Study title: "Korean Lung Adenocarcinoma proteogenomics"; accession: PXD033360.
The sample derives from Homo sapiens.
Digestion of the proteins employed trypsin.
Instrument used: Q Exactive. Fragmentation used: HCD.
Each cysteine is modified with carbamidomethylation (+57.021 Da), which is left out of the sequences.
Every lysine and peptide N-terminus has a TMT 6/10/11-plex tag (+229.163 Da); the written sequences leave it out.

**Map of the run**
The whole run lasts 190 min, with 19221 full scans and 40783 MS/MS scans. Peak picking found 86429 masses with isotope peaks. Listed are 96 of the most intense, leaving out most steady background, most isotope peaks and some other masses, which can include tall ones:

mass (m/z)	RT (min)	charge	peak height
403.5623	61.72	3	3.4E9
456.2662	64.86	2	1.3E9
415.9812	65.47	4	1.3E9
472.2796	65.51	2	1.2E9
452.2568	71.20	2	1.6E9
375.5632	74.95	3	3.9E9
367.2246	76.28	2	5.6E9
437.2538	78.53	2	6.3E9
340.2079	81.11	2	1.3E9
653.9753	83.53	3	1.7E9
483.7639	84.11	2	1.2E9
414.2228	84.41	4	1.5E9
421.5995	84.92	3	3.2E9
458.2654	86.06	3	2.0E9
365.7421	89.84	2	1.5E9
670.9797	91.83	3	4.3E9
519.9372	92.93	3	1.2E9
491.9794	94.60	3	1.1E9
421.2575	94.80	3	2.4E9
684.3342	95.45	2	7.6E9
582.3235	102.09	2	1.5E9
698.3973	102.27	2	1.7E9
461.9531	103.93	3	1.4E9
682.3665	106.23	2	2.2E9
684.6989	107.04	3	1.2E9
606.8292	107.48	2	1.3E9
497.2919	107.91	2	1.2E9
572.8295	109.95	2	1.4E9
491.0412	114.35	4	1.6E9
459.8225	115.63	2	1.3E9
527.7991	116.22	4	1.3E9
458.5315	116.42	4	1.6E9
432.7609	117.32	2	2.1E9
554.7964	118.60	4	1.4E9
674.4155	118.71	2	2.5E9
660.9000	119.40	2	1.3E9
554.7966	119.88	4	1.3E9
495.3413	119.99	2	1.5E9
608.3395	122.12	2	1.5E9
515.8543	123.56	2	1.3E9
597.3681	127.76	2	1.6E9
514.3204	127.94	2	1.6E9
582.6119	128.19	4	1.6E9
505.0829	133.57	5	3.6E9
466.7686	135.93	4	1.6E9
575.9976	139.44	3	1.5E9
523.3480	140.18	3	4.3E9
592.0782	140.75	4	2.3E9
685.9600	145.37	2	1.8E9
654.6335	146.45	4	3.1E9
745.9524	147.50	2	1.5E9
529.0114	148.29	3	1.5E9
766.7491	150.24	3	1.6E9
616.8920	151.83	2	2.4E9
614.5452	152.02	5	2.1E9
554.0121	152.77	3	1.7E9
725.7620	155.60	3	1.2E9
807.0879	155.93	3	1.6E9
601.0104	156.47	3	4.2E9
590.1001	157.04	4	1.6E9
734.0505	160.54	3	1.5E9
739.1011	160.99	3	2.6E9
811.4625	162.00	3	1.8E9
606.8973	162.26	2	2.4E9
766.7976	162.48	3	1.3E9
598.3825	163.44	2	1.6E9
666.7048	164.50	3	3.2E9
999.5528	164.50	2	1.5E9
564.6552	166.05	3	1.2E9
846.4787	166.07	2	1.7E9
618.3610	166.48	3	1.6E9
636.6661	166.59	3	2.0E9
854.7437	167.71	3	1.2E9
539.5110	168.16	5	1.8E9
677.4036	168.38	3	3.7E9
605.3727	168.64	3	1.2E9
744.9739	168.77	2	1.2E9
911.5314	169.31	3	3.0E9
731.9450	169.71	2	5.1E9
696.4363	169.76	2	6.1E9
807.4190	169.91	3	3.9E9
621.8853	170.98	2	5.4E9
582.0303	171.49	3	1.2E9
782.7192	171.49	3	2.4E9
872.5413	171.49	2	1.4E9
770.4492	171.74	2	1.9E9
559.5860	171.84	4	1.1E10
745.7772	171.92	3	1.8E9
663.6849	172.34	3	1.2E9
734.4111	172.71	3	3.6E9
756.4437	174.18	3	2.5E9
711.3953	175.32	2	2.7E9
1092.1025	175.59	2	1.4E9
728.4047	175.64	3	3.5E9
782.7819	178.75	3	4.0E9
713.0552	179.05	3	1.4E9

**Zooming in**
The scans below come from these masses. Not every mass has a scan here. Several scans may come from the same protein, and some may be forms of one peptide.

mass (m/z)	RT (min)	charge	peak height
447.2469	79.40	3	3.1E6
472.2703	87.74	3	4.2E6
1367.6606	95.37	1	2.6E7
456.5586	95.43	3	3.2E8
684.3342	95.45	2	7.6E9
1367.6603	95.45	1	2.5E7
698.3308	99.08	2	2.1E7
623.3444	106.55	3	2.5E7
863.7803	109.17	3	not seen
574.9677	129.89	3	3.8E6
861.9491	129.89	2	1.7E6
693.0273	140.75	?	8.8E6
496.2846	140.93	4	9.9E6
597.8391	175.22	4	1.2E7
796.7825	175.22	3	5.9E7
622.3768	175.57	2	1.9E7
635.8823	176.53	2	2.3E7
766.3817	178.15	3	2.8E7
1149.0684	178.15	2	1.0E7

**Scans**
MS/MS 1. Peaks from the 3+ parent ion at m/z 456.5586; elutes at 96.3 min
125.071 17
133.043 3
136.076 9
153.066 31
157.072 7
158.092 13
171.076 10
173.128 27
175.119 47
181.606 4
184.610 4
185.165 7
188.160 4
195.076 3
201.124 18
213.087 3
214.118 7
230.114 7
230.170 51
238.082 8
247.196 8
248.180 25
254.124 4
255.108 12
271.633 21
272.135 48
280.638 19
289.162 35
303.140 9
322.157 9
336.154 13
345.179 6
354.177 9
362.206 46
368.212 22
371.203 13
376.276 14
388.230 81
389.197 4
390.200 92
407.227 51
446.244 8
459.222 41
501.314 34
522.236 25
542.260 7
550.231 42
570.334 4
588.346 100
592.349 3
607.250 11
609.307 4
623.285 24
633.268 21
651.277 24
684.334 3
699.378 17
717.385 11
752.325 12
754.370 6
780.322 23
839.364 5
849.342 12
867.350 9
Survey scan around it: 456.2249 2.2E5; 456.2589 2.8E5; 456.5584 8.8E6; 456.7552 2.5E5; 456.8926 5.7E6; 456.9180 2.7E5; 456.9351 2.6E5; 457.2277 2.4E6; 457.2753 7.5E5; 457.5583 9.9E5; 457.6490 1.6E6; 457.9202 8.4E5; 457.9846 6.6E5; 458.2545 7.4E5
Peak annotations: 175.119 y1 | 289.162 y2 | 388.230 y3 | 501.314 y4 | 588.346 y5 | 717.385 y6 | 390.200 b1 | 550.231 b2 | 651.277 b3 | 780.322 b4 | 867.350 b5 | 158.092 y1-NH3 | 272.135 y2-NH3 | 371.203 y3-NH3 | 570.334 y5-H2O | 699.378 y6-H2O | 633.268 b3-H2O | 849.342 b5-H2O | 362.206 a1 | 522.236 a2 | 623.285 a3 | 752.325 a4 | 684.334 precursor^2 | 173.128 SL-CO internal | 201.124 SL internal | 214.118 VN internal | 133.043 immonium C(cam) | 230.170 whole tag
Potential peptides:
- CCTESLVNR [secure, 99%]
Protein: Albumin (ALB, P02768)

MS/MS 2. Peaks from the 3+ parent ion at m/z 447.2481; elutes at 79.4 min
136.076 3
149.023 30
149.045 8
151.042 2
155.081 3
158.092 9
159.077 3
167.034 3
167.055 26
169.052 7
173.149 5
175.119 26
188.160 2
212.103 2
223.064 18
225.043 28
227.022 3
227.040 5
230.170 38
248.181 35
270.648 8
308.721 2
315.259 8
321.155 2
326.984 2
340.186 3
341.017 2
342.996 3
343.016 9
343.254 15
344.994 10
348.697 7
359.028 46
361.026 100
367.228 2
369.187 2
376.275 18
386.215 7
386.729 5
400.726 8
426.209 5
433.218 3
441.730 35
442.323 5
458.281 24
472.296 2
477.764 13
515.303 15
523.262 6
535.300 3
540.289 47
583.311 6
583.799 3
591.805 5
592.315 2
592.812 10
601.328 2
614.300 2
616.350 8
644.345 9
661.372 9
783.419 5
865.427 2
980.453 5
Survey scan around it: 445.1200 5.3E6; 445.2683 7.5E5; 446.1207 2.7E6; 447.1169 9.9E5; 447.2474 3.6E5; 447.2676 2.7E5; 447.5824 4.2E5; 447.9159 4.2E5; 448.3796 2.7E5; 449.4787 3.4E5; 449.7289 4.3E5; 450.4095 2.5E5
Peak annotations: 175.119 y1 | 386.215 y3 | 540.289 y5 | 270.648 y5^2 | 348.697 y6^2 | 441.730 y8^2 | 343.254 b1 | 458.281 b2 | 515.303 b3 | 644.345 b4 | 400.726 b5^2 | 477.764 b7^2 | 583.311 b9^2 | 158.092 y1-NH3 | 369.187 y3-NH3 | 426.209 y4-NH3 | 523.262 y5-NH3 | 340.186 y6-NH3^2 | 865.427 y8-NH3 | 433.218 y8-NH3^2 | 980.453 y9-NH3 | 783.419 b5-NH3 | 315.259 a1 | 616.350 a4 | 230.170 whole tag
Potential peptides:
- LDGERPGPNR [secure, 99%]
Protein: Metastasis-associated protein MTA1 (MTA1, Q13330)

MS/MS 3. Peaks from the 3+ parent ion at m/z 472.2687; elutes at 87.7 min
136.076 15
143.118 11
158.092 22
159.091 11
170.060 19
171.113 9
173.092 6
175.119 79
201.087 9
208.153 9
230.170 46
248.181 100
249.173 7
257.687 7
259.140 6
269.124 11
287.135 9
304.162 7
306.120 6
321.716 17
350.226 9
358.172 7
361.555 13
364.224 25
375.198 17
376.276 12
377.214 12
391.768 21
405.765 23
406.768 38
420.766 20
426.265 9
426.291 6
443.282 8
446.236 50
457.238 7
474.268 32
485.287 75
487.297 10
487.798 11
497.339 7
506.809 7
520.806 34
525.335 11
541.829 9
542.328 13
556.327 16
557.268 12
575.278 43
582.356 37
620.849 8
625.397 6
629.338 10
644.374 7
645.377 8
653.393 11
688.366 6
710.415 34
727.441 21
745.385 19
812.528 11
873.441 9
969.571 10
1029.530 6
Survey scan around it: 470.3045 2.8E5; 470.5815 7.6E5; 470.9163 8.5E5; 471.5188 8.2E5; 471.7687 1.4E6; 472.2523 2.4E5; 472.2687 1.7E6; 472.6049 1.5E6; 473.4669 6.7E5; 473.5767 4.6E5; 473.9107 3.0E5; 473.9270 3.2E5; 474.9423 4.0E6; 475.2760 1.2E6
Peak annotations: 175.119 y1 | 304.162 y2 | 375.198 y3 | 446.236 y4 | 575.278 y5 | 688.366 y6 | 745.385 y7 | 873.441 y9 | 1029.530 y11 | 727.441 b6 | 364.224 b6^2 | 420.766 b7^2 | 969.571 b8 | 485.287 b8^2 | 520.806 b9^2 | 556.327 b10^2 | 620.849 b11^2 | 158.092 y1-NH3 | 287.135 y2-NH3 | 358.172 y3-NH3 | 557.268 y5-H2O | 426.265 b2-NH3 | 525.335 b3-NH3 | 582.356 b4-NH3 | 653.393 b5-NH3 | 710.415 b6-NH3 | 143.118 GL-CO internal | 171.113 GL internal | 173.092 EA-CO internal | 201.087 EA internal | 230.170 whole tag
Potential peptides:
- RGVGAGLEAAER [secure, 99%]
Protein: Huntingtin-interacting protein 1 (HIP1, O00291)

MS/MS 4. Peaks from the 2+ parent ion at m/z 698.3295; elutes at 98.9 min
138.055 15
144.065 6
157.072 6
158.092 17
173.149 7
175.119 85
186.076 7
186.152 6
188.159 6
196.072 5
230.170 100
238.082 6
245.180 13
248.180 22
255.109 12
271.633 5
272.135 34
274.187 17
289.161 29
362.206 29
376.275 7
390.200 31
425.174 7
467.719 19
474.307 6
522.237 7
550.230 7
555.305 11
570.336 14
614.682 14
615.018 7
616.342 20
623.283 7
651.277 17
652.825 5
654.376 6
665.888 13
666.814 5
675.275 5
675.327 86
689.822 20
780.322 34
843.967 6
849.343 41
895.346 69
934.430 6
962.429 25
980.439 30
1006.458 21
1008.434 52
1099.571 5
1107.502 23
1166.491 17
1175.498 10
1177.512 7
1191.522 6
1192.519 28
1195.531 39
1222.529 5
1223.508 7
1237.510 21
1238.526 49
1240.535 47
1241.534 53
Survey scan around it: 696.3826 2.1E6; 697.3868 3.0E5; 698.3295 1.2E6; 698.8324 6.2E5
Against scan 1, the neutral mass is about 27.99 Da heavier. The peaks in common include that scan's b1, b2, b3, b4, y1 and y2. Moved by the same mass: that scan's b5 to 895.346, y5 to 616.342.
Peak annotations: 175.119 y1 | 289.161 y2 | 616.342 y5 | 1006.458 y8 | 390.200 b1 | 550.230 b2 | 651.277 b3 | 780.322 b4 | 895.346 b5 | 1008.434 b6 | 1107.502 b7 | 158.092 y1-NH3 | 272.135 y2-NH3 | 362.206 a1 | 522.237 a2 | 623.283 a3 | 980.439 a6 | 689.822 precursor-NH3^2 | 230.170 whole tag
Potential peptides:
- CCTES[+27.9949]LVNR [probable, 85%]
Protein: Albumin (ALB, P02768)

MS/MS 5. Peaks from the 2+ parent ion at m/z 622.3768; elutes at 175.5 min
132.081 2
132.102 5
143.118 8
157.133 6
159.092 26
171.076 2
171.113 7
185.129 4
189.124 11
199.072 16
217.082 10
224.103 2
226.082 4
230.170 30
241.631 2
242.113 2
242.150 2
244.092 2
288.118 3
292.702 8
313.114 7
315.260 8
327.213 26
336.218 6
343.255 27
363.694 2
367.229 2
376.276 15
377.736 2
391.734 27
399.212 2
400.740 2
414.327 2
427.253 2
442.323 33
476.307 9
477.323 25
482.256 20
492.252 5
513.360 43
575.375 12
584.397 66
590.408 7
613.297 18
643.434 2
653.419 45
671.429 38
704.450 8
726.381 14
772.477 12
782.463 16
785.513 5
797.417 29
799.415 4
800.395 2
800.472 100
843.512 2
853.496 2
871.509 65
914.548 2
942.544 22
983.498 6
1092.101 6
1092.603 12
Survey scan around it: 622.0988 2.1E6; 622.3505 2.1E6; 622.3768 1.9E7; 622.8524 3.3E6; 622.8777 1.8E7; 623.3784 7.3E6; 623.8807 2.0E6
Peak annotations: 132.102 y1 | 189.124 y2 | 343.255 b1 | 442.323 b2 | 513.360 b3 | 584.397 b4 | 671.429 b5 | 800.472 b6 | 871.509 b7 | 942.544 b8 | 171.113 y2-H2O | 653.419 b5-H2O | 782.463 b6-H2O | 853.496 b7-H2O | 315.260 a1 | 414.327 a2 | 643.434 a5 | 772.477 a6 | 843.512 a7 | 914.548 a8 | 157.133 AL-CO internal | 185.129 AL internal | 199.072 SQ[+0.9840]-H2O internal | 217.082 SQ[+0.9840] internal | 242.150 VAA internal | 288.118 ASQ[+0.9840] internal | 230.170 whole tag
Potential peptides:
- LVAASQ[+0.9840]AALGL [secure, 99%]
Protein: Albumin (ALB, P02768)

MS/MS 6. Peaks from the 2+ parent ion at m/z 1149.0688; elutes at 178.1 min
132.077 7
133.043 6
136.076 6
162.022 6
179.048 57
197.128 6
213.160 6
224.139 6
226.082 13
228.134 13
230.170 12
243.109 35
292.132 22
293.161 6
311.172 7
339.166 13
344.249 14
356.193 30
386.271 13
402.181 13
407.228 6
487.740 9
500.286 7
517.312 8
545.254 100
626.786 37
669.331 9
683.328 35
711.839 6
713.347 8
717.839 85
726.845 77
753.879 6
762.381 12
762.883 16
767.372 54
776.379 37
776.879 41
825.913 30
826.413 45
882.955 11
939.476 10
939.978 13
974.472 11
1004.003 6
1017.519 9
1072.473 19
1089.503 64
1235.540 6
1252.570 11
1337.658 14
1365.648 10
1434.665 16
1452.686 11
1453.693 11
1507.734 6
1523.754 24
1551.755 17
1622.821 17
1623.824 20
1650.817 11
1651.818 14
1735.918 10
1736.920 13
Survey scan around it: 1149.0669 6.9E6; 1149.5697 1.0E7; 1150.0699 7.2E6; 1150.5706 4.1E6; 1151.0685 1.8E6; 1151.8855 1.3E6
Peak annotations: 179.048 y1 | 292.132 y2 | 1523.754 y13 | 386.271 b1 | 517.312 b2 | 974.472 b6 | 1089.503 b7 | 1252.570 b8 | 626.786 b8^2 | 1365.648 b9 | 683.328 b9^2 | 1452.686 b10 | 726.845 b10^2 | 1551.755 b11 | 776.379 b11^2 | 1650.817 b12 | 825.913 b12^2 | 939.476 b14^2 | 402.181 y3-H2O | 500.286 b2-NH3 | 1072.473 b7-NH3 | 1235.540 b8-NH3 | 1434.665 b10-H2O | 717.839 b10-H2O^2 | 767.372 b11-H2O^2 | 1337.658 a9 | 1622.821 a12 | 213.160 VL internal | 228.134 LN internal | 243.109 NQ internal | 356.193 LNQ internal | 133.043 immonium C(cam) | 136.076 immonium Y | 230.170 whole tag | 776.879 b11^2 M+1 | 826.413 b12^2 M+1 | 939.978 b14^2 M+1 | 1453.693 b10 M+1 | 1623.824 a12 M+1 | 1651.818 b12 M+1
Potential peptides:
- RMPCAEDYLSVVLNQLC [probable, 95%]
- RMPCEADYLSVVLNQLC [outside chance, 5%]
Two adjacent residues could be the other way round.
Protein: Albumin (ALB, P02768)

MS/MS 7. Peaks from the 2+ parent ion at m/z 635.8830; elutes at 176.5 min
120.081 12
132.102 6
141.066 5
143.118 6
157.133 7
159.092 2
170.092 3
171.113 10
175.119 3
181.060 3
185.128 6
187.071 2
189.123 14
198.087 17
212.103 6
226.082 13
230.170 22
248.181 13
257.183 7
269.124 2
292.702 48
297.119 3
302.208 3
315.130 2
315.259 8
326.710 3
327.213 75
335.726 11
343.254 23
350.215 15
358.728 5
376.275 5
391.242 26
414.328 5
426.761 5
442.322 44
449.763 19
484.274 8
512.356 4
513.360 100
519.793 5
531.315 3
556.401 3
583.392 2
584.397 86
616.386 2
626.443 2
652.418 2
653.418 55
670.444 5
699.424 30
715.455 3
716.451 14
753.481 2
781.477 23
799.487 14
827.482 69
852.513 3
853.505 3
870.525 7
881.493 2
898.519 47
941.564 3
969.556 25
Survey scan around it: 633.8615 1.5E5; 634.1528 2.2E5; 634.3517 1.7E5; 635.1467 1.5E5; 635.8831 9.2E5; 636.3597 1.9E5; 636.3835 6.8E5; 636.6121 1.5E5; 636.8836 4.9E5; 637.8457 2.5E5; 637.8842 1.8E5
Against scan 5, this peptide measures about 27.01 Da heavier. Recurring here: that scan's b1, b2, b3, b4, y1 and y2. Shifted by that mass: that scan's b6 to 827.482, b7 to 898.519, b8 to 969.556.
Peak annotations: 132.102 y1 | 189.123 y2 | 302.208 y3 | 343.254 b1 | 442.322 b2 | 513.360 b3 | 584.397 b4 | 699.424 b5 | 827.482 b6 | 898.519 b7 | 969.556 b8 | 171.113 y2-H2O | 881.493 b7-NH3 | 315.259 a1 | 414.328 a2 | 556.401 a4 | 799.487 a6 | 870.525 a7 | 941.564 a8 | 157.133 AL-CO internal | 185.128 AL internal | 187.071 AS[+27.9949] internal | 297.119 AS[+27.9949]Q-H2O internal | 315.130 AS[+27.9949]Q internal | 230.170 whole tag
Potential peptides:
- LVAAS[+27.9949]QAALGL [probable, 90%]
Protein: Albumin (ALB, P02768)

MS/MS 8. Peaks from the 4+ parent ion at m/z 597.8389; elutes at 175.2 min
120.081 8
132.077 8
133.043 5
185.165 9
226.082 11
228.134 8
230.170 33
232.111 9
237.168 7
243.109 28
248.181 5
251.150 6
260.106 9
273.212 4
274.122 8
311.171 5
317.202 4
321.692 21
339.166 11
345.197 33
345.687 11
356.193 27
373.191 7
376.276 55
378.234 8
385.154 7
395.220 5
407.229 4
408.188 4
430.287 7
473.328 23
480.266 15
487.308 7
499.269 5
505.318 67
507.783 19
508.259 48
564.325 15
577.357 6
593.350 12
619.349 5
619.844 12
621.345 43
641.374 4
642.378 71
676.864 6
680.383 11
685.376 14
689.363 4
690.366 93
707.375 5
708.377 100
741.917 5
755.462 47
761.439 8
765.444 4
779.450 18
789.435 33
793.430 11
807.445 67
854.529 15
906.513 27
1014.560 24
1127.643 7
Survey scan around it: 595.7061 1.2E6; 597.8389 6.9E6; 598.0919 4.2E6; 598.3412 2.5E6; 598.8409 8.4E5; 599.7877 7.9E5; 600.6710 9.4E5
Peak annotations: 376.276 y1 | 505.318 y2 | 642.378 y3 | 321.692 y3^2 | 755.462 y4 | 378.234 y4^2 | 854.529 y5 | 1014.560 y6 | 507.783 y6^2 | 1127.643 y7 | 564.325 y7^2 | 685.376 y9^2 | 741.917 y10^2 | 345.197 b1 | 508.259 b2 | 621.345 b3 | 708.377 b4 | 807.445 b5 | 906.513 b6 | 487.308 y2-H2O | 499.269 y6-NH3^2 | 619.349 y8-H2O^2 | 619.844 y8-NH3^2 | 676.864 y9-NH3^2 | 690.366 b4-H2O | 789.435 b5-H2O | 317.202 a1 | 480.266 a2 | 593.350 a3 | 680.383 a4 | 779.450 a5 | 228.134 LN internal | 232.111 CV-CO internal | 243.109 NQ internal | 251.150 LH internal | 260.106 CV internal | 274.122 LC internal | 356.193 LNQ internal | 373.191 LCV internal | 133.043 immonium C(cam) | 230.170 whole tag
Potential peptides:
- DYLSVVLNQLCVLHEK [secure, 99%]
Protein: Albumin (ALB, P02768)

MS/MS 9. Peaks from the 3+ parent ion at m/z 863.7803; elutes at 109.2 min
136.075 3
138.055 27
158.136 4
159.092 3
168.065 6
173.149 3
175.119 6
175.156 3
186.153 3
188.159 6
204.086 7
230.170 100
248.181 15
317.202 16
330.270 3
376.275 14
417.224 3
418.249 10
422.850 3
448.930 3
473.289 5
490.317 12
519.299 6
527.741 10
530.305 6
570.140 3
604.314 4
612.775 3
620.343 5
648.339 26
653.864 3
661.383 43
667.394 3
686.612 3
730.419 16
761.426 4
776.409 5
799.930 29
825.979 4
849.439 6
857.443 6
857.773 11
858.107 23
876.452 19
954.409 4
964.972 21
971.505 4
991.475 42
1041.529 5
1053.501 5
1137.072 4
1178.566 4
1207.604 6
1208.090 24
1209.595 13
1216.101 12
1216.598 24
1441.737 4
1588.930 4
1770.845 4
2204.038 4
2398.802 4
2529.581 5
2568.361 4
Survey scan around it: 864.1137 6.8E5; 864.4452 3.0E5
Peak annotations: 376.275 y1 | 490.317 y2 | 661.383 y4 | 776.409 y5 | 799.930 y10^2 | 857.443 y11^2 | 971.505 y13^2 | 1137.072 y16^2 | 317.202 b1 | 418.249 b2 | 519.299 b3 | 648.339 b4 | 761.426 b5 | 876.452 b6 | 991.475 b7 | 964.972 b13^2 | 473.289 y2-NH3 | 620.343 a4 | 857.773 precursor-H2O^3 | 858.107 precursor-NH3^3 | 136.075 immonium Y | 230.170 whole tag
Potential peptides:
- STTELDDYSTNKN[+0.9840]GNNK [secure, 99%]
Protein: LIM domain only protein 7 (LMO7, Q8WWI1)

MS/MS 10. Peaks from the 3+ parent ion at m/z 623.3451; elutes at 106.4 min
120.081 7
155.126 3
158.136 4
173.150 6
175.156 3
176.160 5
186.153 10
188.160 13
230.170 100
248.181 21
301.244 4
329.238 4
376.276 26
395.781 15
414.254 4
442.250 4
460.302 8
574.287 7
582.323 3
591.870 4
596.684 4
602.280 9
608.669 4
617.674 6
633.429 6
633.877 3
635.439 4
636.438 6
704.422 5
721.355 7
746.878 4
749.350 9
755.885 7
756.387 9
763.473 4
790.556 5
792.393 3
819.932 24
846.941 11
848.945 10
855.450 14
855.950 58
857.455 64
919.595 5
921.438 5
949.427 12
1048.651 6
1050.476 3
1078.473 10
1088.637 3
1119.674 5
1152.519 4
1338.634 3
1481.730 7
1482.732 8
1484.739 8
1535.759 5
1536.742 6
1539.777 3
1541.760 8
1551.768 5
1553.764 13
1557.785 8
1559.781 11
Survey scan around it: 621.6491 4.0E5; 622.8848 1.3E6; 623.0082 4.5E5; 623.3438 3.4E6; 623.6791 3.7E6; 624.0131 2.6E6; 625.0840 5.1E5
Peak annotations: 376.276 y1 | 790.556 y3 | 395.781 y3^2 | 919.595 y4 | 460.302 y4^2 | 1048.651 y5 | 1119.674 y6 | 633.877 y7^2 | 442.250 b2 | 602.280 b3 | 749.350 b4 | 949.427 b6 | 1078.473 b7 | 746.878 b9^2 | 414.254 a2 | 574.287 a3 | 721.355 a4 | 921.438 a6 | 1050.476 a7 | 617.674 precursor-NH3^3 | 120.081 immonium F | 230.170 whole tag
Potential peptides:
- E[-18.0106]TCFAEEGKK [uncertain, 60%]
- ET[-18.0106]CFAEEGKK [outside chance, 30%]
Localization is not certain.
Protein: Albumin (ALB, P02768)

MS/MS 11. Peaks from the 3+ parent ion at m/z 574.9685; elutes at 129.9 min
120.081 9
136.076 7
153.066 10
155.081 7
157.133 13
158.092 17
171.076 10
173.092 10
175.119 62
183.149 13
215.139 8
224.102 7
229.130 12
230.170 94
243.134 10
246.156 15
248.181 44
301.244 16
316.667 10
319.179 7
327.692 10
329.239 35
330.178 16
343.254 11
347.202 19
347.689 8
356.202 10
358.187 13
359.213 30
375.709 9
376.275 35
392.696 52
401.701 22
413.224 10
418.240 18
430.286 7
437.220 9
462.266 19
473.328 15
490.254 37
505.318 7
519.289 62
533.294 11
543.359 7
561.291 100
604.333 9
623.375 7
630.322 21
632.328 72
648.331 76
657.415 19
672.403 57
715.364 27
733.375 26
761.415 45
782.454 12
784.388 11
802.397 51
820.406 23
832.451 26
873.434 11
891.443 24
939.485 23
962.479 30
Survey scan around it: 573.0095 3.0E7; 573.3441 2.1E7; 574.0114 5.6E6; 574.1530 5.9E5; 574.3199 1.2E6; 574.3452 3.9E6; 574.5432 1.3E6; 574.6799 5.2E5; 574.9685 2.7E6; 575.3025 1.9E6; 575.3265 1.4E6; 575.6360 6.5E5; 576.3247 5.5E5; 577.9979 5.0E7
Peak annotations: 175.119 y1 | 246.156 y2 | 347.202 y3 | 418.240 y4 | 519.289 y5 | 648.331 y6 | 761.415 y7 | 832.451 y8 | 359.213 b1 | 490.254 b2 | 561.291 b3 | 632.328 b4 | 733.375 b5 | 820.406 b6 | 891.443 b7 | 962.479 b8 | 158.092 y1-NH3 | 229.130 y2-NH3 | 330.178 y3-NH3 | 630.322 y6-H2O | 715.364 b5-H2O | 802.397 b6-H2O | 873.434 b7-H2O | 533.294 a3 | 604.333 a4 | 155.081 AT-H2O internal | 173.092 AT internal | 215.139 IE-CO internal | 243.134 IE internal | 230.170 whole tag
Potential peptides:
- EMAATSAAIETATAR [secure, 99%]
Protein: Huntingtin-interacting protein 1 (HIP1, O00291)

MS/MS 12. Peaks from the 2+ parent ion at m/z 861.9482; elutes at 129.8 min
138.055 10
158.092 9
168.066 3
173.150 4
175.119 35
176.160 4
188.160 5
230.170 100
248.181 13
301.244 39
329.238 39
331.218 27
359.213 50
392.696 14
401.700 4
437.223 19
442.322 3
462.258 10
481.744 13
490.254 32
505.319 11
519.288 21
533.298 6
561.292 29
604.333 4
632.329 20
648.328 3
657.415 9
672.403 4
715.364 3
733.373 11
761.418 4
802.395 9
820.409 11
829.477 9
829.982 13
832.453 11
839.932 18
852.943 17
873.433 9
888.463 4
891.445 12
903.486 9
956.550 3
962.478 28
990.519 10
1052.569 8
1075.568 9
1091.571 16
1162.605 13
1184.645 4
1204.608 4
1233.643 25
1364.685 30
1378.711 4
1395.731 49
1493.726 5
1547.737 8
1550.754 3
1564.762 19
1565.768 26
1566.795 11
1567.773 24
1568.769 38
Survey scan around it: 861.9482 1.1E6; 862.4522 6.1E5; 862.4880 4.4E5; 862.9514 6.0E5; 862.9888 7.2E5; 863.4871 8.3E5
Same neutral mass as scan 11, in a different charge state and at about the same time. The peaks in common include scan 11's b6, b7, b8, y1, y5, y6, y7 and y8.
Peak annotations: 175.119 y1 | 519.288 y5 | 648.328 y6 | 761.418 y7 | 832.453 y8 | 903.486 y9 | 990.519 y10 | 1091.571 y11 | 1162.605 y12 | 1233.643 y13 | 1364.685 y14 | 359.213 b1 | 490.254 b2 | 561.292 b3 | 632.329 b4 | 733.373 b5 | 820.409 b6 | 891.445 b7 | 962.478 b8 | 1075.568 b9 | 1204.608 b10 | 158.092 y1-NH3 | 715.364 b5-H2O | 802.395 b6-H2O | 873.433 b7-H2O | 331.218 a1 | 462.258 a2 | 533.298 a3 | 604.333 a4 | 852.943 precursor-H2O^2 | 230.170 whole tag
Potential peptides:
- EMAATSAAIETATAR [secure, 99%]
Protein: Huntingtin-interacting protein 1 (HIP1, O00291)

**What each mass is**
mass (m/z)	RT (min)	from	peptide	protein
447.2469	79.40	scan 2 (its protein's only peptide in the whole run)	LDGERPGPNR	MTA1 (rests on one peptide)
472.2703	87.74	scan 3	RGVGAGLEAAER	HIP1
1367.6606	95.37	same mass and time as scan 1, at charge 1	CCTESLVNR	ALB
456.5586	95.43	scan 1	CCTESLVNR	ALB
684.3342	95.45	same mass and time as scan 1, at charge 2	CCTESLVNR	ALB
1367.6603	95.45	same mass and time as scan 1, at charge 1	CCTESLVNR	ALB
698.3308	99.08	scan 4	CCTES[+27.9949]LVNR	ALB
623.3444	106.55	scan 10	E[-18.0106]TCFAEEGKK (site uncertain)	ALB
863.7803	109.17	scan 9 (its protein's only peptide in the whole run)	STTELDDYSTNKN[+0.9840]GNNK	LMO7 (rests on one peptide)
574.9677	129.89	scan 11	EMAATSAAIETATAR	HIP1
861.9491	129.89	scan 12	EMAATSAAIETATAR	HIP1
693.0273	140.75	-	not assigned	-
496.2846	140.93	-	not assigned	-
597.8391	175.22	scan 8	DYLSVVLNQLCVLHEK	ALB
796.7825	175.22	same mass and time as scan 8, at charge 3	DYLSVVLNQLCVLHEK	ALB
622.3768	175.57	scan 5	LVAASQ[+0.9840]AALGL	ALB
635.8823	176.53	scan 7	LVAAS[+27.9949]QAALGL	ALB
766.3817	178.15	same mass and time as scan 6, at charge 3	RMPCAEDYLSVVLNQLC	ALB
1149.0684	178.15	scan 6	RMPCAEDYLSVVLNQLC	ALB

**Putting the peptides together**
- Scans 1, 4, 5, 6, 7, 8 and 10: 5 peptides of Albumin (ALB, P02768). These scans cover residues 469-490, 500-508 and 589-609 of its 609 residues.
- Scans 3, 11 and 12: 2 peptides of Huntingtin-interacting protein 1 (HIP1, O00291). These scans cover residues 22-33 and 786-800 of its 1037 residues.